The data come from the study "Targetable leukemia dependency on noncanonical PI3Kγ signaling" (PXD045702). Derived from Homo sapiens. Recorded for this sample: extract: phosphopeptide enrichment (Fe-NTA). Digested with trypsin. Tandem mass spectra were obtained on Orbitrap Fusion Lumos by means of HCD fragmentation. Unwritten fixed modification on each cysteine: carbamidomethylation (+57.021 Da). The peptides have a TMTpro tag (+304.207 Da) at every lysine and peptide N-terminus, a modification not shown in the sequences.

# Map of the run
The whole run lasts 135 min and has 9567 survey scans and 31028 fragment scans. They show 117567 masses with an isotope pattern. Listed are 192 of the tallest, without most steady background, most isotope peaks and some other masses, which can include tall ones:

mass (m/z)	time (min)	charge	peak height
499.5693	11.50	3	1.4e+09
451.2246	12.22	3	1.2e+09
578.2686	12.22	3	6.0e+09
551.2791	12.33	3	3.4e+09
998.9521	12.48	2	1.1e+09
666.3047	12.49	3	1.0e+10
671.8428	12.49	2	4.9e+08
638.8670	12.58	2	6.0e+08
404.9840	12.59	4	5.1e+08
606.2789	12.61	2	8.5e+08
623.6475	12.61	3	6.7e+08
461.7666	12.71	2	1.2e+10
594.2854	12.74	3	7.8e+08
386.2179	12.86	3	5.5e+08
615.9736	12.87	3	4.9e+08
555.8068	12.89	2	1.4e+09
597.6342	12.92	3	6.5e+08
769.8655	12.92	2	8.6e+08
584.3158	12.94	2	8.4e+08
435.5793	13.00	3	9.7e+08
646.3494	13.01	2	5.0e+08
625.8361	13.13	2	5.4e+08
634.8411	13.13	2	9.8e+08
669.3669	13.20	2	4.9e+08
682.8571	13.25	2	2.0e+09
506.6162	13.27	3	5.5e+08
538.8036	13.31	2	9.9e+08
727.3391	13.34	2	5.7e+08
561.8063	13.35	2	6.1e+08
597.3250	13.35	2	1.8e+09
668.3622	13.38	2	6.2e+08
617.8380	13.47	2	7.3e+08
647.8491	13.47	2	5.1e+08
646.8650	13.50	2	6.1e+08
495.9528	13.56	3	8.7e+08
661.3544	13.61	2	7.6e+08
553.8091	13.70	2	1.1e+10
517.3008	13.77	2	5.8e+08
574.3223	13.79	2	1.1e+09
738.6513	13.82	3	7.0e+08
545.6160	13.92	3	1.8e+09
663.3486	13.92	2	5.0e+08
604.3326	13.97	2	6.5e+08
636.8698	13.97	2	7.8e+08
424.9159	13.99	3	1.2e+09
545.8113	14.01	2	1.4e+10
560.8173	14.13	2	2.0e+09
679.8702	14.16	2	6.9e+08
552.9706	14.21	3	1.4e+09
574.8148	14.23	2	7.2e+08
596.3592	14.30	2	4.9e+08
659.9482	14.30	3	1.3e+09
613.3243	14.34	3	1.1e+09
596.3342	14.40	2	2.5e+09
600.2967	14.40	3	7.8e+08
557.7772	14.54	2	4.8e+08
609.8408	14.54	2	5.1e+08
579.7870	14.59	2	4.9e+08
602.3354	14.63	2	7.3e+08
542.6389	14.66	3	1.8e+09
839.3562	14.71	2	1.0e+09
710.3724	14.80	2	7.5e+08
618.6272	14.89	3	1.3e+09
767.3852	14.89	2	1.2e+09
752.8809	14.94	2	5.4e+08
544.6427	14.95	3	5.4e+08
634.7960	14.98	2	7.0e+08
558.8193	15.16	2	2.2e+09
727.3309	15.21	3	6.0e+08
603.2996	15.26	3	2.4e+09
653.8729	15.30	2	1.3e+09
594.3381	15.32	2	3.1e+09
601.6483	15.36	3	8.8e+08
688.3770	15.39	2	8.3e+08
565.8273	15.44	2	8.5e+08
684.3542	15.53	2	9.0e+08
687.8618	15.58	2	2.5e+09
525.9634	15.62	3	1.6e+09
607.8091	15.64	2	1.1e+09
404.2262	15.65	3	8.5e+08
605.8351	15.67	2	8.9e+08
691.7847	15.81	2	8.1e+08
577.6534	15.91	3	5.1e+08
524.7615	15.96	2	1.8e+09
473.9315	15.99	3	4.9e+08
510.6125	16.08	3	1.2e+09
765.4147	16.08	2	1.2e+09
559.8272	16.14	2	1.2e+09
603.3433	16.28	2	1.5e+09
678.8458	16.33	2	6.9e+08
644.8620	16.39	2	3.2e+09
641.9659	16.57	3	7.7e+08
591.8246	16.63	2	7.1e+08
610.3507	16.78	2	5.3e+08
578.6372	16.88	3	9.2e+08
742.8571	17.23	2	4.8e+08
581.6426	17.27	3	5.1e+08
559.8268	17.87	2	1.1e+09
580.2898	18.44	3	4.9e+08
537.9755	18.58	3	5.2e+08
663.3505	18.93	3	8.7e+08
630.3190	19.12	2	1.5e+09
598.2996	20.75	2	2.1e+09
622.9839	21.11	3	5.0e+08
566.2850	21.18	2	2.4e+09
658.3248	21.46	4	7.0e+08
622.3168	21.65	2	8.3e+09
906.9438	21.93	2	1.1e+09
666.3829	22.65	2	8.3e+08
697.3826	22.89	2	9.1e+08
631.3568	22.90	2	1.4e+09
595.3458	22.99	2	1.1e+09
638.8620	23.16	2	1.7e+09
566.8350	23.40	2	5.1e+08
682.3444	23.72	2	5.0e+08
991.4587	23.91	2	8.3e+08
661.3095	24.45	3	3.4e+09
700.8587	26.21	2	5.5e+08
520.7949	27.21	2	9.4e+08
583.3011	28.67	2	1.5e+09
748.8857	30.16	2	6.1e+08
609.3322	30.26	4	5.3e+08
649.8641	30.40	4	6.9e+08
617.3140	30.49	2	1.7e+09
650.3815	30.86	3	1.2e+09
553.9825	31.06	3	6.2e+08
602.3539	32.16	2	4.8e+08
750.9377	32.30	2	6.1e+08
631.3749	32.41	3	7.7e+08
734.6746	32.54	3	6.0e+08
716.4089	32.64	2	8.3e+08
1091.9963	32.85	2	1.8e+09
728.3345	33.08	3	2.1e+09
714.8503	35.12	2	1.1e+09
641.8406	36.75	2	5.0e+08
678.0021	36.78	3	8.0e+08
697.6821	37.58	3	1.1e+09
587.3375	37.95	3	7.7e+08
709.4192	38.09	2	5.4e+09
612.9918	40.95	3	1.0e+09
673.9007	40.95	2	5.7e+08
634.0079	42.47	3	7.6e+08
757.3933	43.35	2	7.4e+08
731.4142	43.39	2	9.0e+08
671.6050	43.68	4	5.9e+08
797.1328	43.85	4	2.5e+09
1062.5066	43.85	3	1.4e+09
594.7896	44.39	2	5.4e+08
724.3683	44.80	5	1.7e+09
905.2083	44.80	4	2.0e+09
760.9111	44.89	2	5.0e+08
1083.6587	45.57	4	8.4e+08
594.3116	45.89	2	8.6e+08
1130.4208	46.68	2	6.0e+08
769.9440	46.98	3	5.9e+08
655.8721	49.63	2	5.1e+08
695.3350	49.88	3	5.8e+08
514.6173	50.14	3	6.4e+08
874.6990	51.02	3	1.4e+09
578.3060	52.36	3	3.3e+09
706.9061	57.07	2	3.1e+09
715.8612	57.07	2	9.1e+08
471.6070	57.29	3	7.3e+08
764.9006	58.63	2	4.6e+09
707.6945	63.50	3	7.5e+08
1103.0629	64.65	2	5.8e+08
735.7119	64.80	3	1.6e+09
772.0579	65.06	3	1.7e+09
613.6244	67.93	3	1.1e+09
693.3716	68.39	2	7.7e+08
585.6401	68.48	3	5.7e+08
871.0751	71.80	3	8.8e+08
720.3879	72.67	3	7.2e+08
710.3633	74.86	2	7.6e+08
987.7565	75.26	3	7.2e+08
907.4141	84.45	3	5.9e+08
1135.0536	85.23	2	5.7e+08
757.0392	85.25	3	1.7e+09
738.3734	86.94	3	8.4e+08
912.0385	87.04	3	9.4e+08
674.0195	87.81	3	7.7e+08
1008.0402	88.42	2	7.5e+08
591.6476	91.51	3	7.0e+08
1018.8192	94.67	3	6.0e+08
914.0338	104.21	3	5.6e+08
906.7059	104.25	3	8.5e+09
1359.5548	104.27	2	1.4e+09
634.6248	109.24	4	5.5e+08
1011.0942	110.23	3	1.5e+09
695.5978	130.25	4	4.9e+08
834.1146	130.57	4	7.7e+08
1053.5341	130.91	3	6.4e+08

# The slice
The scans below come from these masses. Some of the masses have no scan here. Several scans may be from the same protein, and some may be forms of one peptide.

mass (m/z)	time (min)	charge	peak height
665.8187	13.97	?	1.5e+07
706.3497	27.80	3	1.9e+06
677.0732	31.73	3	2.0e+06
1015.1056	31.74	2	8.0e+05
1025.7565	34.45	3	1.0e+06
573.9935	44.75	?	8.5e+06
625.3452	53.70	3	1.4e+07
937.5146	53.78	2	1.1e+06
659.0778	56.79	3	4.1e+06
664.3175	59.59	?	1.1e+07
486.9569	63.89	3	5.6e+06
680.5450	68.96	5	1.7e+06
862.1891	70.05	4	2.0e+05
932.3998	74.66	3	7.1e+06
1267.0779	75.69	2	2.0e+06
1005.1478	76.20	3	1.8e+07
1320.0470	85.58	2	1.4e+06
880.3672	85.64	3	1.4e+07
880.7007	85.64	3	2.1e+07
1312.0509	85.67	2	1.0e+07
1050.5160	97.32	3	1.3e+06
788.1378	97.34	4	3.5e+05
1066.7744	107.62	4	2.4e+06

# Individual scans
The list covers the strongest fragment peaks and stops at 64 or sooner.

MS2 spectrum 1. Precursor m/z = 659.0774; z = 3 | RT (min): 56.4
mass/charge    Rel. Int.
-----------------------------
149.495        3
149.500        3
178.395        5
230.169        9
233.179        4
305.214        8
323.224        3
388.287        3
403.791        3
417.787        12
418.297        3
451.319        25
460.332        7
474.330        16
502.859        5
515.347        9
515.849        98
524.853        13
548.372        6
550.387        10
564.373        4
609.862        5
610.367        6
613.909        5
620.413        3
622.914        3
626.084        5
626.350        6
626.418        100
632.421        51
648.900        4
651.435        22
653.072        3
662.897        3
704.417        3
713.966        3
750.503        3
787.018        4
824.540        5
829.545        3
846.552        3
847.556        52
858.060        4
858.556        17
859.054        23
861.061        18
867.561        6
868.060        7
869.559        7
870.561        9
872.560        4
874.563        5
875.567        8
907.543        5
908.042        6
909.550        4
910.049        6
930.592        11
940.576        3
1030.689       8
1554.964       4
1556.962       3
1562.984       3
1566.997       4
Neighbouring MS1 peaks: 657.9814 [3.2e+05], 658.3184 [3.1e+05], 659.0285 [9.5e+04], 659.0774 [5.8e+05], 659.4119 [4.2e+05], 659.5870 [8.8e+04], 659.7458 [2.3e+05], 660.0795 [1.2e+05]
Shortlist:
  PKIT[Phospho]PVTVK	99%
Protein: Nucleolar and coiled-body phosphoprotein 1 (NOLC1, Q14978)
Ions assigned: 305.214 intact tag, 417.787 b2(2+), 451.319 y1, 474.330 b3(2+), 515.849 b4-98(2+), 550.387 y2, 564.373 b5-98(2+), 613.909 b6-98(2+), 626.418 p-98(3+), 651.435 y3, 653.072 p-18(3+), 662.897 b6(2+), 704.417 b7-18(2+), 713.966 b8-98(2+), 750.503 y4, 829.545 y5-18, 847.556 y5, 930.592 y6-98, 1030.689 b4-98

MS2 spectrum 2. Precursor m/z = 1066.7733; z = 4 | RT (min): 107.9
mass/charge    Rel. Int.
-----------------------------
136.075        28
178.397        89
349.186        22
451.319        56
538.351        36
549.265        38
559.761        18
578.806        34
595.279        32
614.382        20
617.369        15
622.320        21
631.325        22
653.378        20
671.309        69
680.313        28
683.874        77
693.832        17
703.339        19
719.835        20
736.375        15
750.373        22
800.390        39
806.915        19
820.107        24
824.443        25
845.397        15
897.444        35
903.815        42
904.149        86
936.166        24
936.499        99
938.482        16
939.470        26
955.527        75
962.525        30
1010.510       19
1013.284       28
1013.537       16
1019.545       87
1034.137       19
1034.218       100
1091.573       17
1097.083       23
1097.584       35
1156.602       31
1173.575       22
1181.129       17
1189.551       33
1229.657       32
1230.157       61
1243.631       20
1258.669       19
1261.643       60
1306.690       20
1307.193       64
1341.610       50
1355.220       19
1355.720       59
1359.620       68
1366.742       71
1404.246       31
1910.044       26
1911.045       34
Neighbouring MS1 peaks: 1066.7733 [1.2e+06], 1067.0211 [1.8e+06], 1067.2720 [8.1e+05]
Shortlist:
  RSS[Phospho]SSSAAAST[Phospho]PPPGPPAPADPLGYLPLHGGYQYK picked at isotope +1	15%
  RSSSSS[Phospho]AAAST[Phospho]PPPGPPAPADPLGYLPLHGGYQYK picked at isotope +1	15%
  RS[Phospho]SSSSAAAST[Phospho]PPPGPPAPADPLGYLPLHGGYQYK picked at isotope +1	15%
  RSSSS[Phospho]SAAAST[Phospho]PPPGPPAPADPLGYLPLHGGYQYK picked at isotope +1	10%
Same sequence; the site is what is uncertain.
Protein: Putative RNA-binding protein 15B (RBM15B, Q8NDT2), if the peptide is right
Ions assigned, assuming the first: 136.075 immonium Y, 349.186 internal-PPPG, 451.319 y1, 549.265 internal-PPAPAD, 559.761 b8(2+), 578.806 y7(2+), 595.279 b9(2+), 614.382 y2, 617.369 b3-98, 680.313 b11-98(2+), 683.874 y9(2+), 820.107 y20(3+), 903.815 y23(3+), 904.149 y23(3+) iso1, 936.166 y24(3+), 936.499 y24(3+) iso1, 955.527 y14(2+), 962.525 y5, 1019.545 y6, 1091.573 b9-98, 1097.083 y17(2+), 1097.584 y17(2+) iso1, 1156.602 y7, 1181.129 y19(2+), 1189.551 b9, 1229.657 y20(2+), 1230.157 y20(2+) iso1, 1306.690 y22(2+), 1307.193 y22(2+) iso1, 1355.220 y23(2+), 1355.720 y23(2+) iso1, 1359.620 b11-98, 1366.742 y9, 1910.044 y14, 1911.045 y14 iso1

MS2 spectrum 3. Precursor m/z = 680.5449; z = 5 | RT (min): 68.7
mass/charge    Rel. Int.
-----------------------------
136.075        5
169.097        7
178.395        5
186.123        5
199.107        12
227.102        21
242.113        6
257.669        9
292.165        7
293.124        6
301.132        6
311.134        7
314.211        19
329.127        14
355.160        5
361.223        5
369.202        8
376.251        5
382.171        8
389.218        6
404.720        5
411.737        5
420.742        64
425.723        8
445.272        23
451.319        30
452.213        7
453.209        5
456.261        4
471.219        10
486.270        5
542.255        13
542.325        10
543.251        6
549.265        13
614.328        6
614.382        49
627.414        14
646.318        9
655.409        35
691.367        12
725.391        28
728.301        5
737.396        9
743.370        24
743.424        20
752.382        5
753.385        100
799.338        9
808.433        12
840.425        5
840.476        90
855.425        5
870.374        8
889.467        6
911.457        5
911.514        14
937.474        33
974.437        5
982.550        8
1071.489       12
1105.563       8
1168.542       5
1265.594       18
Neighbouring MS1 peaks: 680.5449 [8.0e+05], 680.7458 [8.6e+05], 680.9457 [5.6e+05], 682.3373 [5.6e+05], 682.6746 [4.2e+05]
Shortlist:
  AS[Phospho]PLPPPPPPPGAEPACPGSSAAAPEYK	90%
Protein: Putative RNA-binding protein 15B (RBM15B, Q8NDT2)
Ions assigned: 136.075 immonium Y, 169.097 internal-PA, 199.107 internal-EP-28, 227.102 internal-EP, 242.113 internal-PGS, 292.165 internal-PPP, 329.127 internal-PAC, 355.160 internal-PGAE, 376.251 b1, 389.218 internal-PPPP, 411.737 y4-18(2+), 420.742 y4(2+), 445.272 b2-98, 451.319 y1, 452.213 internal-PPGAE, 456.261 y5(2+), 471.219 internal-PGSSAA, 486.270 internal-PPPPP, 542.325 b3-98, 543.251 b2, 549.265 internal-PPPGAE, 614.328 y9(2+), 614.382 y2, 655.409 b4-98, 691.367 y11(2+), 725.391 a4, 743.424 y3, 753.385 b4, 840.476 y4, 855.425 y14(2+), 911.514 y5, 982.550 y6

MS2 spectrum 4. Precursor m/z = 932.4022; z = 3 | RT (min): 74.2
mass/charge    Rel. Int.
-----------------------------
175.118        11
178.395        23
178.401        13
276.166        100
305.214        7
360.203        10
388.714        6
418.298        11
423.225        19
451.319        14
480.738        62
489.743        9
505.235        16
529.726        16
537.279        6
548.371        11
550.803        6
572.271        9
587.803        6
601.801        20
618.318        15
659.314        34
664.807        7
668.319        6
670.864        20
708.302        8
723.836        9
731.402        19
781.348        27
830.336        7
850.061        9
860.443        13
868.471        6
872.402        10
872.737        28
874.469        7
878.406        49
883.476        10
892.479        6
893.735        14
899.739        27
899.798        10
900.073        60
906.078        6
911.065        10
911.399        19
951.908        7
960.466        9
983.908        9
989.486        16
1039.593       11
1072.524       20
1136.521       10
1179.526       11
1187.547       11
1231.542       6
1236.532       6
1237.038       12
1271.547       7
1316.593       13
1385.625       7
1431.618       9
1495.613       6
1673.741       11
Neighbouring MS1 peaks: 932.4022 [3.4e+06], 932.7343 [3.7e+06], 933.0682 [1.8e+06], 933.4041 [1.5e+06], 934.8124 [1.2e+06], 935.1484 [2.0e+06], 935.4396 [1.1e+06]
Shortlist:
  REEGS[Phospho]DIEDEDM[Oxidation]EELLNDTR	99%
Protein: ATP-dependent RNA helicase DDX55 (DDX55, Q8NHQ9)
Ions assigned: 175.118 y1, 276.166 y2, 305.214 intact tag, 360.203 b3(2+), 388.714 b4(2+), 423.225 b5-98(2+), 480.738 b6-98(2+), 505.235 y4, 529.726 b6(2+), 537.279 b7-98(2+), 601.801 b8-98(2+), 618.318 y5, 659.314 b9-98(2+), 708.302 b9(2+), 723.836 b10-98(2+), 731.402 y6, 781.348 b11-98(2+), 830.336 b11(2+), 860.443 y7, 899.739 p-98(3+), 900.073 p-98(3+) iso1, 911.065 p-64(3+), 911.399 p-64(3+) iso1, 960.466 b6-98, 983.908 b14-98(2+), 989.486 y8, 1072.524 y9-64, 1136.521 y9, 1187.547 y10-64, 1316.593 y11-64, 1431.618 y12-64, 1495.613 y12, 1673.741 y14-64

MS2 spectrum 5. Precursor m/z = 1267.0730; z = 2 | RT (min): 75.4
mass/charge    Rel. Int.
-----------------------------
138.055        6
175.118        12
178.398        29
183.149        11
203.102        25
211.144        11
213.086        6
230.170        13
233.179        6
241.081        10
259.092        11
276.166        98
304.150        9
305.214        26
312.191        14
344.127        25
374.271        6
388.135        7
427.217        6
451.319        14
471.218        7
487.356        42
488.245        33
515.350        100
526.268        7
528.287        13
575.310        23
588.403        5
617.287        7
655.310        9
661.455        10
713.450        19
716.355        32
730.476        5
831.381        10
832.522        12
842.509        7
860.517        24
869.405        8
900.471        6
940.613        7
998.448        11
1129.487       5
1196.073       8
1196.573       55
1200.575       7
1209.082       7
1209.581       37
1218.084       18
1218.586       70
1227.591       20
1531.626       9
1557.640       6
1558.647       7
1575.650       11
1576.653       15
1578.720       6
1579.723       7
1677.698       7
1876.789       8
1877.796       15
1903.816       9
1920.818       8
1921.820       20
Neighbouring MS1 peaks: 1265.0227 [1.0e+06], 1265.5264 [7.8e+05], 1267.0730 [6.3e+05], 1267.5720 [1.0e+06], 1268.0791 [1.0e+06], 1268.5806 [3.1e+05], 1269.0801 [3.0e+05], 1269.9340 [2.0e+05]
Shortlist:
  PLPTFPTS[Phospho]ECTSDVEPDTR	50%
  PLPTFPT[Phospho]SECTSDVEPDTR	25%
  PLPTFPTSECTS[Phospho]DVEPDTR	20%
  PLPTFPTSECT[Phospho]SDVEPDTR	5%
Same sequence; the site is what is uncertain.
Protein: ATP-dependent RNA helicase DDX54 (DDX54, Q8TDD1)
Ions assigned, assuming the first: 175.118 y1, 276.166 y2, 305.214 intact tag, 312.191 internal-LPT, 374.271 a1, 471.218 y4-17, 487.356 a2, 488.245 y4, 515.350 b2, 617.287 y5, 713.450 b4, 716.355 y6, 831.381 y7, 832.522 a5, 842.509 b5-18, 860.517 b5, 1218.084 p-98(2+), 1575.650 y14-98, 1576.653 y14-98 iso1, 1920.818 y17-98

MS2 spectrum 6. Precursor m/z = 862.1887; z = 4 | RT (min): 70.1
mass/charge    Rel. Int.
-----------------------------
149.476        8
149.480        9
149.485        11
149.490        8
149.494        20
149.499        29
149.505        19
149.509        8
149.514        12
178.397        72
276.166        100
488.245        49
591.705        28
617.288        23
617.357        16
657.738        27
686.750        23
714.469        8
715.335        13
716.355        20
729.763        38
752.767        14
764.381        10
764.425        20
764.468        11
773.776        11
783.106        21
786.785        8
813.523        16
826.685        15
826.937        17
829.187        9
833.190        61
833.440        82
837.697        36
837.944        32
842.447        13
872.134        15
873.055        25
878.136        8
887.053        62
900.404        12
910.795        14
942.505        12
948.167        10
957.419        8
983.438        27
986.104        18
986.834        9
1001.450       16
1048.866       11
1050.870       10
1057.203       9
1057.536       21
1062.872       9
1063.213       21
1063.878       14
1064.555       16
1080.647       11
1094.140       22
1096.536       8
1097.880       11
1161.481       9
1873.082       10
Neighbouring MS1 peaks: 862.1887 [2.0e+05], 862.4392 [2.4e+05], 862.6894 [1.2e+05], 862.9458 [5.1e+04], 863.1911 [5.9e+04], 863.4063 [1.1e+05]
Shortlist:
  KLGPGRPLPTFPTSECTS[Phospho]DVEPDTR	95%
Protein: ATP-dependent RNA helicase DDX54 (DDX54, Q8TDD1)
Ions assigned: 276.166 y2, 488.245 y4, 591.705 b11(3+), 617.288 y5, 657.738 b13(3+), 686.750 b14(3+), 714.469 b8(2+), 716.355 y6, 729.763 b15(3+), 783.106 b16(3+), 813.523 b10(2+), 837.697 p-98(4+), 837.944 p-98(4+) iso1, 887.053 b11(2+), 900.404 y8-98, 910.795 b19(3+), 986.104 b13(2+), 986.834 b21(3+), 1001.450 y9-98, 1057.536 b23(3+), 1094.140 b15(2+), 1161.481 y10-98

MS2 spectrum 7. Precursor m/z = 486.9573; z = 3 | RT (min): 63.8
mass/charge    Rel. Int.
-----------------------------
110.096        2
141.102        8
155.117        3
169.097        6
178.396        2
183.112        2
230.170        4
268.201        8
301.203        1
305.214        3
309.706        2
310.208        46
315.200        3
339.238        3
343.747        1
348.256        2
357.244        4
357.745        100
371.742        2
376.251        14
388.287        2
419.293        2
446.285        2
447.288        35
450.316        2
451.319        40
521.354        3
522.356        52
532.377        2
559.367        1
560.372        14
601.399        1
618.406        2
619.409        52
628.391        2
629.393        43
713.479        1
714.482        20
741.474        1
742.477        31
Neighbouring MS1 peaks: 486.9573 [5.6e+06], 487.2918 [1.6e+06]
Shortlist:
  AALS[Phospho]LPAK	99%
Protein: Nucleolar and coiled-body phosphoprotein 1 (NOLC1, Q14978)
Ions assigned: 141.102 internal-PA-28, 169.097 internal-PA, 305.214 intact tag, 310.208 y3(2+), 348.256 a1, 376.251 b1, 419.293 a2, 447.288 b2, 451.319 y1, 522.356 y2, 532.377 a3, 560.372 b3, 601.399 y3-18, 619.409 y3, 629.393 b4-98, 714.482 y4-18, 742.477 b5-98

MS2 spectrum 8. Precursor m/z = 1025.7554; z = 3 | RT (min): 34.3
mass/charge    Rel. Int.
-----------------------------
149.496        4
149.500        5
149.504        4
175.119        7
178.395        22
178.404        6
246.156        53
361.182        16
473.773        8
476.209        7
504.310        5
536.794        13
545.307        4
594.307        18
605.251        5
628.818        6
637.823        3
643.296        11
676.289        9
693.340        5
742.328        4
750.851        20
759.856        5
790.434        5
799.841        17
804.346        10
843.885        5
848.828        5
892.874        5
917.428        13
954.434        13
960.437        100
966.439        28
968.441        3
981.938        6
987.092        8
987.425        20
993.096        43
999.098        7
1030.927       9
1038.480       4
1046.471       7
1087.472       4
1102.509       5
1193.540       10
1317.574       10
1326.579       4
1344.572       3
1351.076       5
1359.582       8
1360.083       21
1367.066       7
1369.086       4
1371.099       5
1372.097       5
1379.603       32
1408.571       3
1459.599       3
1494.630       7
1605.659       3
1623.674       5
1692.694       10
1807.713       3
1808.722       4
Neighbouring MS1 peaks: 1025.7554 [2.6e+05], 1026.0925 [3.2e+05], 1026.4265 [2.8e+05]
Shortlist:
  GAASQARGS[Phospho]DS[Phospho]EDGEFEIQAEDDAR	98%
Protein: ATP-dependent RNA helicase DDX54 (DDX54, Q8TDD1)
Ions assigned: 175.119 y1, 246.156 y2, 361.182 y3, 473.773 b7(2+), 476.209 y4, 504.310 b3, 536.794 b9-98(2+), 594.307 b10-98(2+), 605.251 y5, 643.296 b10(2+), 676.289 y6, 742.328 b12-98(2+), 790.434 b6, 799.841 b13-98(2+), 804.346 y7, 848.828 b13(2+), 892.874 b15-98(2+), 917.428 y8, 993.096 p-98(3+), 1030.927 b17-98(2+), 1046.471 y9, 1087.472 b18-98(2+), 1193.540 y10, 1379.603 y12, 1494.630 y13, 1605.659 y14-18, 1623.674 y14, 1692.694 y15-98, 1807.713 y16-98, 1808.722 y16-98 iso1

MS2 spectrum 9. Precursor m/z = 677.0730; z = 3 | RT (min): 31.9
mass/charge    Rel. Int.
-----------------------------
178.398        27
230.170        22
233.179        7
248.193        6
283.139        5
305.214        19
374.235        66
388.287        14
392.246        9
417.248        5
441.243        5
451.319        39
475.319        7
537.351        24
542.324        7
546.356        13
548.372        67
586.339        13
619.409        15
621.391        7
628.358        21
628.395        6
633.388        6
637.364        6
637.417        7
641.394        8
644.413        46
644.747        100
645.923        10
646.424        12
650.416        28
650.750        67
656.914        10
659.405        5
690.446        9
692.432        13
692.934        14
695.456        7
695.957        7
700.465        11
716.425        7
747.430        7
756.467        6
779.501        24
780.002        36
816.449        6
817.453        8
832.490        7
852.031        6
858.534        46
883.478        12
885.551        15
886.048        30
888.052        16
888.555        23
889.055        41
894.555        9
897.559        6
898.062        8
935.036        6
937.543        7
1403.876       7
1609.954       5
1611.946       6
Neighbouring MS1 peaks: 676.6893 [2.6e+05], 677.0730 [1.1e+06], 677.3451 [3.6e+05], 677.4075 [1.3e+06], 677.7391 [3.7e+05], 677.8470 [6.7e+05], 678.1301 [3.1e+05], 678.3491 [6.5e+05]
Shortlist:
  S[Phospho]PAVKPAAAPK	99%
Protein: Nucleolar and coiled-body phosphoprotein 1 (NOLC1, Q14978)
Ions assigned: 305.214 intact tag, 451.319 y1, 537.351 b5-98(2+), 542.324 b3-98, 548.372 y2, 586.339 b5(2+), 619.409 y3, 621.391 b7-98(2+), 641.394 b4-98, 644.413 p-98(3+), 644.747 p-98(3+) iso1, 645.923 y7(2+), 646.424 y7(2+) iso1, 656.914 b8-98(2+), 690.446 y4, 692.432 b9-98(2+), 692.934 b9-98(2+) iso1, 695.456 y8(2+), 695.957 y8(2+) iso1, 700.465 internal-PAVK, 779.501 y10(2+), 780.002 y10(2+) iso1, 858.534 y6

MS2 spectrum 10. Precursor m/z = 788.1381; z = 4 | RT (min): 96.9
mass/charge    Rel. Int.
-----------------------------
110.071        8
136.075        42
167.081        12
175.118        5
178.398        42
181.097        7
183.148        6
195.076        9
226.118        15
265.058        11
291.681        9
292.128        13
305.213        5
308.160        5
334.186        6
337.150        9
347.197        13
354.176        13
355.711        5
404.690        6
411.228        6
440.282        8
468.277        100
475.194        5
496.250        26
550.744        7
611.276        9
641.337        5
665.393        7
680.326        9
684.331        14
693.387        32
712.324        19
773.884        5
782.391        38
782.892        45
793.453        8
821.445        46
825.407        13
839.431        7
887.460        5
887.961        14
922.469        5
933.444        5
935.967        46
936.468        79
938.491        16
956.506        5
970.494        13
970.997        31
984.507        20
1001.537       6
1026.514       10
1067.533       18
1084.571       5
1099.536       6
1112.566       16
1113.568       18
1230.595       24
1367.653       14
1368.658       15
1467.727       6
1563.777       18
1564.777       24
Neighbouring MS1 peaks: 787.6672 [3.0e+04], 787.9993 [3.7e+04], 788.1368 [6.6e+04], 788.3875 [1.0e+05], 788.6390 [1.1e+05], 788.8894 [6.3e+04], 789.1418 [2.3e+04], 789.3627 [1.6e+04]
Shortlist:
  YPQQYQPS[Phospho]PLPVHYELLTDGYTR	99%
Protein: Putative RNA-binding protein 15B (RBM15B, Q8NDT2)
Ions assigned: 110.071 immonium H, 136.075 immonium Y, 175.118 y1, 226.118 internal-PQ, 265.058 internal-PS[Phospho], 292.128 internal-QY, 305.213 intact tag, 334.186 internal-PVH, 354.176 internal-PQQ, 404.690 y7-17(2+), 440.282 a1, 468.277 b1, 475.194 internal-PS[Phospho]PL, 496.250 y4, 611.276 y5, 665.393 a3, 684.331 y11(2+), 693.387 b3, 712.324 y6, 773.884 y13-17(2+), 782.391 y13(2+), 782.892 y13(2+) iso1, 793.453 a4, 821.445 b4, 825.407 y7, 887.460 y15(2+), 938.491 y8, 956.506 a5, 970.494 y17-98(2+), 984.507 b5, 1067.533 y9, 1084.571 a6, 1112.566 b6, 1113.568 b6 iso1, 1230.595 y10, 1367.653 y11, 1368.658 y11 iso1, 1563.777 y13, 1564.777 y13 iso1

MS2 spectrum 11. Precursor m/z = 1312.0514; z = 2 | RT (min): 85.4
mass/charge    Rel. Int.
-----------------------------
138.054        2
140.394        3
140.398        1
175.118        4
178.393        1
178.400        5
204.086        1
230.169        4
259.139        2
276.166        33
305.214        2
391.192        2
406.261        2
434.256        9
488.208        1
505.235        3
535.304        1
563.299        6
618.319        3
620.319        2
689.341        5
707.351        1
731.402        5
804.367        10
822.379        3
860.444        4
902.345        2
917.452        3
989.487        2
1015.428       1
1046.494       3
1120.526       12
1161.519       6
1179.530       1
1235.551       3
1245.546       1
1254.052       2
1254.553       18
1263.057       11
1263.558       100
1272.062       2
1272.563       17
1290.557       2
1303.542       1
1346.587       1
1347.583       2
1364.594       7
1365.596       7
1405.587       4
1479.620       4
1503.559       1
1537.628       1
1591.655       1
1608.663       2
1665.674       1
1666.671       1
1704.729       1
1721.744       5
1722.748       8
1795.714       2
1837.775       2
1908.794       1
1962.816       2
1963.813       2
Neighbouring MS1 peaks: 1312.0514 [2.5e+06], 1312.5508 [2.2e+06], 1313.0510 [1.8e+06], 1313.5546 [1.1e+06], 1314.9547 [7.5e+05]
Against scan 4, this peptide measures about 172.10 Da lighter. The peaks in common include that scan's y1, y2, y4, y5, y6, y7 and y8.
Shortlist:
  EEGS[Phospho]DIEDEDMEELLNDTR	99%
Protein: ATP-dependent RNA helicase DDX55 (DDX55, Q8NHQ9)
Ions assigned: 175.118 y1, 259.139 y2-17, 276.166 y2, 305.214 intact tag, 391.192 y3, 406.261 a1, 434.256 b1, 488.208 y4-17, 505.235 y4, 535.304 a2, 563.299 b2, 618.319 y5, 620.319 b3, 689.341 b4-98, 731.402 y6, 804.367 b5-98, 860.444 y7, 902.345 b5, 917.452 b6-98, 989.487 y8, 1015.428 b6, 1046.494 b7-98, 1120.526 y9, 1161.519 b8-98, 1235.551 y10, 1263.057 p-98(2+), 1290.557 b9-98, 1303.542 p-17(2+), 1346.587 y11-18, 1347.583 y11-18 iso1, 1364.594 y11, 1365.596 y11 iso1, 1405.587 b10-98, 1479.620 y12, 1503.559 b10, 1608.663 y13, 1665.674 b12-98, 1666.671 b12-98 iso1, 1704.729 y14-17, 1721.744 y14, 1722.748 y14 iso1, 1962.816 y17-98, 1963.813 y17-98 iso1

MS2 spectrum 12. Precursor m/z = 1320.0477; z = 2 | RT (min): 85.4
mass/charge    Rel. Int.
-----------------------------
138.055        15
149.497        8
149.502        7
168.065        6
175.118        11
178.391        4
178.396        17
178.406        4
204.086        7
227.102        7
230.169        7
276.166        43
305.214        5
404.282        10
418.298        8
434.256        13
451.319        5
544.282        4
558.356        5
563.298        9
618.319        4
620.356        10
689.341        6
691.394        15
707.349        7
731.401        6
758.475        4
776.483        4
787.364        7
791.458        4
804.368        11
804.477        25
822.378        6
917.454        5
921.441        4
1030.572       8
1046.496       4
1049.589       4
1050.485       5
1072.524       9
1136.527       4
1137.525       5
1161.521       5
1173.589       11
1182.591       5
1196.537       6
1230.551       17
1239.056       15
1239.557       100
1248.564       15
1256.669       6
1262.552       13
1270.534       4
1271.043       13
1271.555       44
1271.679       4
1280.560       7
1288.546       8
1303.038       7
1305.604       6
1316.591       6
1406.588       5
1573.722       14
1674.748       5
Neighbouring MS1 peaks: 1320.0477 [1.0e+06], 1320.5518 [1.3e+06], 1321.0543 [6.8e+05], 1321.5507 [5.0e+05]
Against scan 11, the neutral mass is about 15.99 Da heavier. Recurring here: scan 11's b1, b2, y1, y2, y5 and y6. Shifted by that mass: that scan's y9 to 1136.527.
Shortlist:
  EEGS[Phospho]DIEDEDM[Oxidation]EELLNDTR	99%
Protein: ATP-dependent RNA helicase DDX55 (DDX55, Q8NHQ9)
Ions assigned: 175.118 y1, 276.166 y2, 305.214 intact tag, 434.256 b1, 563.298 b2, 618.319 y5, 689.341 b4-98, 731.401 y6, 804.368 b5-98, 917.454 b6-98, 1046.496 b7-98, 1072.524 y9-64, 1136.527 y9, 1137.525 y9 iso1, 1161.521 b8-98, 1316.591 y11-64

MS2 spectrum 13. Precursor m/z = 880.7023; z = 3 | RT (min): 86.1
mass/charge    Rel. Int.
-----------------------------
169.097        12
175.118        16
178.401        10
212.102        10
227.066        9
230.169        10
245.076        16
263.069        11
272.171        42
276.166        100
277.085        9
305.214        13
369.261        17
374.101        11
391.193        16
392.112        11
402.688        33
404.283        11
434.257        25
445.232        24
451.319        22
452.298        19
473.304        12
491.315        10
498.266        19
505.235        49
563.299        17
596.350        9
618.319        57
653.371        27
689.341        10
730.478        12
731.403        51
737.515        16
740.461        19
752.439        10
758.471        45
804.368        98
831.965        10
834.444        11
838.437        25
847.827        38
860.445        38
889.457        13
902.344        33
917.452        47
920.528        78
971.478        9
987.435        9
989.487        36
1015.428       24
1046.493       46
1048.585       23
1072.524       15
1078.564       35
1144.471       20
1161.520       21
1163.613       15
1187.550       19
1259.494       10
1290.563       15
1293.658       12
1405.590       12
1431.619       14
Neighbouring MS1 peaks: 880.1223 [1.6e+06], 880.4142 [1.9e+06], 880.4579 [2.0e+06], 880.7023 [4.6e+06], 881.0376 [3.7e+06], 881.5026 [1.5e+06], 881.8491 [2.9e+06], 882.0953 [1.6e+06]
Shortlist:
  EEGS[Phospho]DIEDEDM[Oxidation]EELLNDTR picked at isotope +1	99%
Protein: ATP-dependent RNA helicase DDX55 (DDX55, Q8NHQ9)
Ions assigned: 175.118 y1, 227.066 internal-ED-18, 245.076 internal-ED, 263.069 internal-DM[Oxidation], 276.166 y2, 277.085 internal-M[Oxidation]E, 305.214 intact tag, 374.101 internal-EDM[Oxidation]-18, 391.193 y3, 392.112 internal-EDM[Oxidation], 434.257 b1, 505.235 y4, 563.299 b2, 618.319 y5, 689.341 b4-98, 731.403 y6, 804.368 b5-98, 860.445 y7, 902.344 b5, 917.452 b6-98, 971.478 y8-18, 987.435 a6, 989.487 y8, 1015.428 b6, 1046.493 b7-98, 1072.524 y9-64, 1144.471 b7, 1161.520 b8-98, 1187.550 y10-64, 1259.494 b8, 1290.563 b9-98, 1405.590 b10-98, 1431.619 y12-64

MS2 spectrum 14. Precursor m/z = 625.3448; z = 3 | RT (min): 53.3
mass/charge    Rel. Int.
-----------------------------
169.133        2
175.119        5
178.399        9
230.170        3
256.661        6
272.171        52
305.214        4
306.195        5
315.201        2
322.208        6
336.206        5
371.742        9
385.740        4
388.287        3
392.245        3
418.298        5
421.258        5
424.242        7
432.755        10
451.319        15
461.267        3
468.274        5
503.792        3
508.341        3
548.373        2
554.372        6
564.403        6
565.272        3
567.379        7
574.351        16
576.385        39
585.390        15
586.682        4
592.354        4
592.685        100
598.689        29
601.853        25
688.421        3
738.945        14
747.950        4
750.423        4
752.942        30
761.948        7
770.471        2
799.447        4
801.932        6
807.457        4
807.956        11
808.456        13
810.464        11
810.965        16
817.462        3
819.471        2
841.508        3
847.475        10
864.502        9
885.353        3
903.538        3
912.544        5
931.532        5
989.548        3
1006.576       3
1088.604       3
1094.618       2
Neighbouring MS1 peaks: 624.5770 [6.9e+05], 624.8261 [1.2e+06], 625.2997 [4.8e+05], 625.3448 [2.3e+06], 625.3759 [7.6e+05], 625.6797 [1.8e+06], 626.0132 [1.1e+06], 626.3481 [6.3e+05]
Shortlist:
  SLS[Phospho]PVAAPPLREPR	95%
Protein: Putative RNA-binding protein 15B (RBM15B, Q8NDT2)
Ions assigned: 175.119 y1, 272.171 y2, 305.214 intact tag, 392.245 b1, 424.242 y7-17(2+), 432.755 y7(2+), 468.274 y8(2+), 503.792 y9(2+), 574.351 b3-98, 592.685 p-98(3+), 601.853 y11(2+), 688.421 b11-98(2+), 750.423 y6-17, 752.942 b12-98(2+), 770.471 b5-98, 801.932 b12(2+), 841.508 b6-98, 847.475 y7-17, 864.502 y7, 912.544 b7-98, 989.548 y9-17, 1006.576 y9

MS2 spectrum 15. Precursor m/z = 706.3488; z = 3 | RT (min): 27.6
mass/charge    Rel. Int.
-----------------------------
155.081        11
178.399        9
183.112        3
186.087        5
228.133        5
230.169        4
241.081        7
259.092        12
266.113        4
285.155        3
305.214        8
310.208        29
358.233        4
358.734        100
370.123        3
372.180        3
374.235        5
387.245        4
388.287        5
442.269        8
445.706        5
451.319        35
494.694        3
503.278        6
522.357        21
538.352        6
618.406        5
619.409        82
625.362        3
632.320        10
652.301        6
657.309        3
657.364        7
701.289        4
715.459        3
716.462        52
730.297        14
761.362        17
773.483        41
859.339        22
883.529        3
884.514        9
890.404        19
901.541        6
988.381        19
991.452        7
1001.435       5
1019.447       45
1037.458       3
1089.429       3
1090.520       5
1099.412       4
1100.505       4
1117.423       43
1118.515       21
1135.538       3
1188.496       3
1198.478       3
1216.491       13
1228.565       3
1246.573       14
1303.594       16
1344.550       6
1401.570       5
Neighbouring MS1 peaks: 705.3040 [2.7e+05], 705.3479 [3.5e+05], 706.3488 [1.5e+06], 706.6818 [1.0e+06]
Shortlist:
  S[Phospho]EEEEEVQGPPAK	99%
Protein: Nucleolar and coiled-body phosphoprotein 1 (NOLC1, Q14978)
Ions assigned: 155.081 internal-GP, 186.087 internal-QG, 228.133 internal-VQ, 241.081 internal-EE-18, 259.092 internal-EE, 285.155 internal-VQG, 305.214 intact tag, 310.208 y3(2+), 358.734 y4(2+), 387.245 y5(2+), 451.319 y1, 503.278 b2-98, 522.357 y2, 619.409 y3, 632.320 b3-98, 716.462 y4, 730.297 b3, 761.362 b4-98, 773.483 y5, 859.339 b4, 884.514 y6-17, 890.404 b5-98, 901.541 y6, 988.381 b5, 1019.447 b6-98, 1089.429 a6, 1099.412 b6-18, 1117.423 b6, 1118.515 b7-98, 1188.496 a7, 1198.478 b7-18, 1216.491 b7, 1246.573 b8-98, 1303.594 b9-98, 1344.550 b8, 1401.570 b9

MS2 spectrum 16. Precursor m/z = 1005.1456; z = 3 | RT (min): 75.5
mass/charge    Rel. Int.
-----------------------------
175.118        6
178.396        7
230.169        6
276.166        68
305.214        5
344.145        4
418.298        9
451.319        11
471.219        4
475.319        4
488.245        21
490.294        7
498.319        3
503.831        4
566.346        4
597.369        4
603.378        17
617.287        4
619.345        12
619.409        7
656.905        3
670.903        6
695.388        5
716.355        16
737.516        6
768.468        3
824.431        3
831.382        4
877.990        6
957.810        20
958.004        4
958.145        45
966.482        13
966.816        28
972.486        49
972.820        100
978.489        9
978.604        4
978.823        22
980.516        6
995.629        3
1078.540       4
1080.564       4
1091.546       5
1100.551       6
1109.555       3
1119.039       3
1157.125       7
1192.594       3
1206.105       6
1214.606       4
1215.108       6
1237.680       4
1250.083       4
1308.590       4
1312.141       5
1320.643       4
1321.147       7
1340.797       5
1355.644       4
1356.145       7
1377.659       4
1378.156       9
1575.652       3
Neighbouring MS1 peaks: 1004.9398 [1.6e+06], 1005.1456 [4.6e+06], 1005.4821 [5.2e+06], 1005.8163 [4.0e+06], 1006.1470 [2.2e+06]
Against scan 6, this peptide measures about 432.31 Da lighter. Shared peaks include scan 6's y2, y4, y5 and y6. Shifted by that mass, divided by the ion's charge: scan 6's b8(2+) to 498.319 (b7(2+) here), b10(2+) to 597.369 (b9(2+) here), b11(2+) to 670.903 (b10(2+) here), b15(2+) to 877.990 (b14(2+) here).
Shortlist:
  LGPGRPLPTFPTSECTS[Phospho]DVEPDTR	70%
  LGPGRPLPTFPTSECT[Phospho]SDVEPDTR	30%
Same sequence; the site is what is uncertain.
Protein: ATP-dependent RNA helicase DDX54 (DDX54, Q8TDD1)
Ions assigned, assuming the first: 175.118 y1, 276.166 y2, 305.214 intact tag, 344.145 internal-DVE, 418.298 b1, 471.219 y4-17, 475.319 b2, 488.245 y4, 498.319 b7(2+), 597.369 b9(2+), 617.287 y5, 670.903 b10(2+), 716.355 y6, 768.468 b5-17, 831.382 y7, 877.990 b14(2+), 958.004 b15(2+), 972.486 p-98(3+), 972.820 p-98(3+) iso1, 978.604 b7-17, 995.629 b7, 1100.551 b18-98(2+), 1214.606 b20-98(2+), 1215.108 b20-98(2+) iso1, 1320.643 b22-98(2+), 1321.147 b22-98(2+) iso1, 1340.797 b10, 1575.652 y14-98

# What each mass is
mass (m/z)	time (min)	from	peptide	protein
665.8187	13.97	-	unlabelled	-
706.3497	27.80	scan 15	S[Phospho]EEEEEVQGPPAK	NOLC1
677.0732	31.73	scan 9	S[Phospho]PAVKPAAAPK	NOLC1
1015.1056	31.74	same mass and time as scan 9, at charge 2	S[Phospho]PAVKPAAAPK	NOLC1
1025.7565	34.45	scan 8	GAASQARGS[Phospho]DS[Phospho]EDGEFEIQAEDDAR	DDX54
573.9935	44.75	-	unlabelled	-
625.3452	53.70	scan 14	SLS[Phospho]PVAAPPLREPR	RBM15B
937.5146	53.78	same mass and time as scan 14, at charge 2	SLS[Phospho]PVAAPPLREPR	RBM15B
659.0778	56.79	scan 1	PKIT[Phospho]PVTVK	NOLC1
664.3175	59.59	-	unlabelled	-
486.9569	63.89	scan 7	AALS[Phospho]LPAK	NOLC1
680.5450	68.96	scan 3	AS[Phospho]PLPPPPPPPGAEPACPGSSAAAPEYK	RBM15B
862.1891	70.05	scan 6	KLGPGRPLPTFPTSECTS[Phospho]DVEPDTR	DDX54
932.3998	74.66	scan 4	REEGS[Phospho]DIEDEDM[Oxidation]EELLNDTR	DDX55
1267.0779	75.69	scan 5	PLPTFPTS[Phospho]ECTSDVEPDTR (site uncertain)	DDX54
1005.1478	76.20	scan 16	LGPGRPLPTFPTSECTS[Phospho]DVEPDTR (site uncertain)	DDX54
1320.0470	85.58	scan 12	EEGS[Phospho]DIEDEDM[Oxidation]EELLNDTR	DDX55
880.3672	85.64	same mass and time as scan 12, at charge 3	EEGS[Phospho]DIEDEDM[Oxidation]EELLNDTR	DDX55
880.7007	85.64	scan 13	EEGS[Phospho]DIEDEDM[Oxidation]EELLNDTR picked at isotope +1	DDX55
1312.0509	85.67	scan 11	EEGS[Phospho]DIEDEDMEELLNDTR	DDX55
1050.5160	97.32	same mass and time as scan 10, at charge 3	YPQQYQPS[Phospho]PLPVHYELLTDGYTR	RBM15B
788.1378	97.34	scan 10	YPQQYQPS[Phospho]PLPVHYELLTDGYTR	RBM15B
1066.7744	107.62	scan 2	RSS[Phospho]SSSAAAST[Phospho]PPPGPPAPADPLGYLPLHGGYQYK picked at isotope +1 (only a guess)	RBM15B, if the peptide is right

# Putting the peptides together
- Scans 1, 7, 9 and 15: 4 peptides of Nucleolar and coiled-body phosphoprotein 1 (NOLC1, Q14978). These scans cover residues 91-103, 185-193, 397-407 and 453-460 of its 699 residues.
- Scans 3, 10 and 14: 3 peptides of Putative RNA-binding protein 15B (RBM15B, Q8NDT2). These scans cover residues 112-139, 265-278 and 497-519 of its 890 residues. Scan 2 may belong here too.
- Scans 4, 11, 12 and 13: 2 peptides of ATP-dependent RNA helicase DDX55 (DDX55, Q8NHQ9). These scans cover residues 540-559 of its 600 residues.
- Scans 5, 6, 8 and 16: 4 peptides of ATP-dependent RNA helicase DDX54 (DDX54, Q8TDD1). These scans cover residues 31-55 and 58-82 of its 881 residues.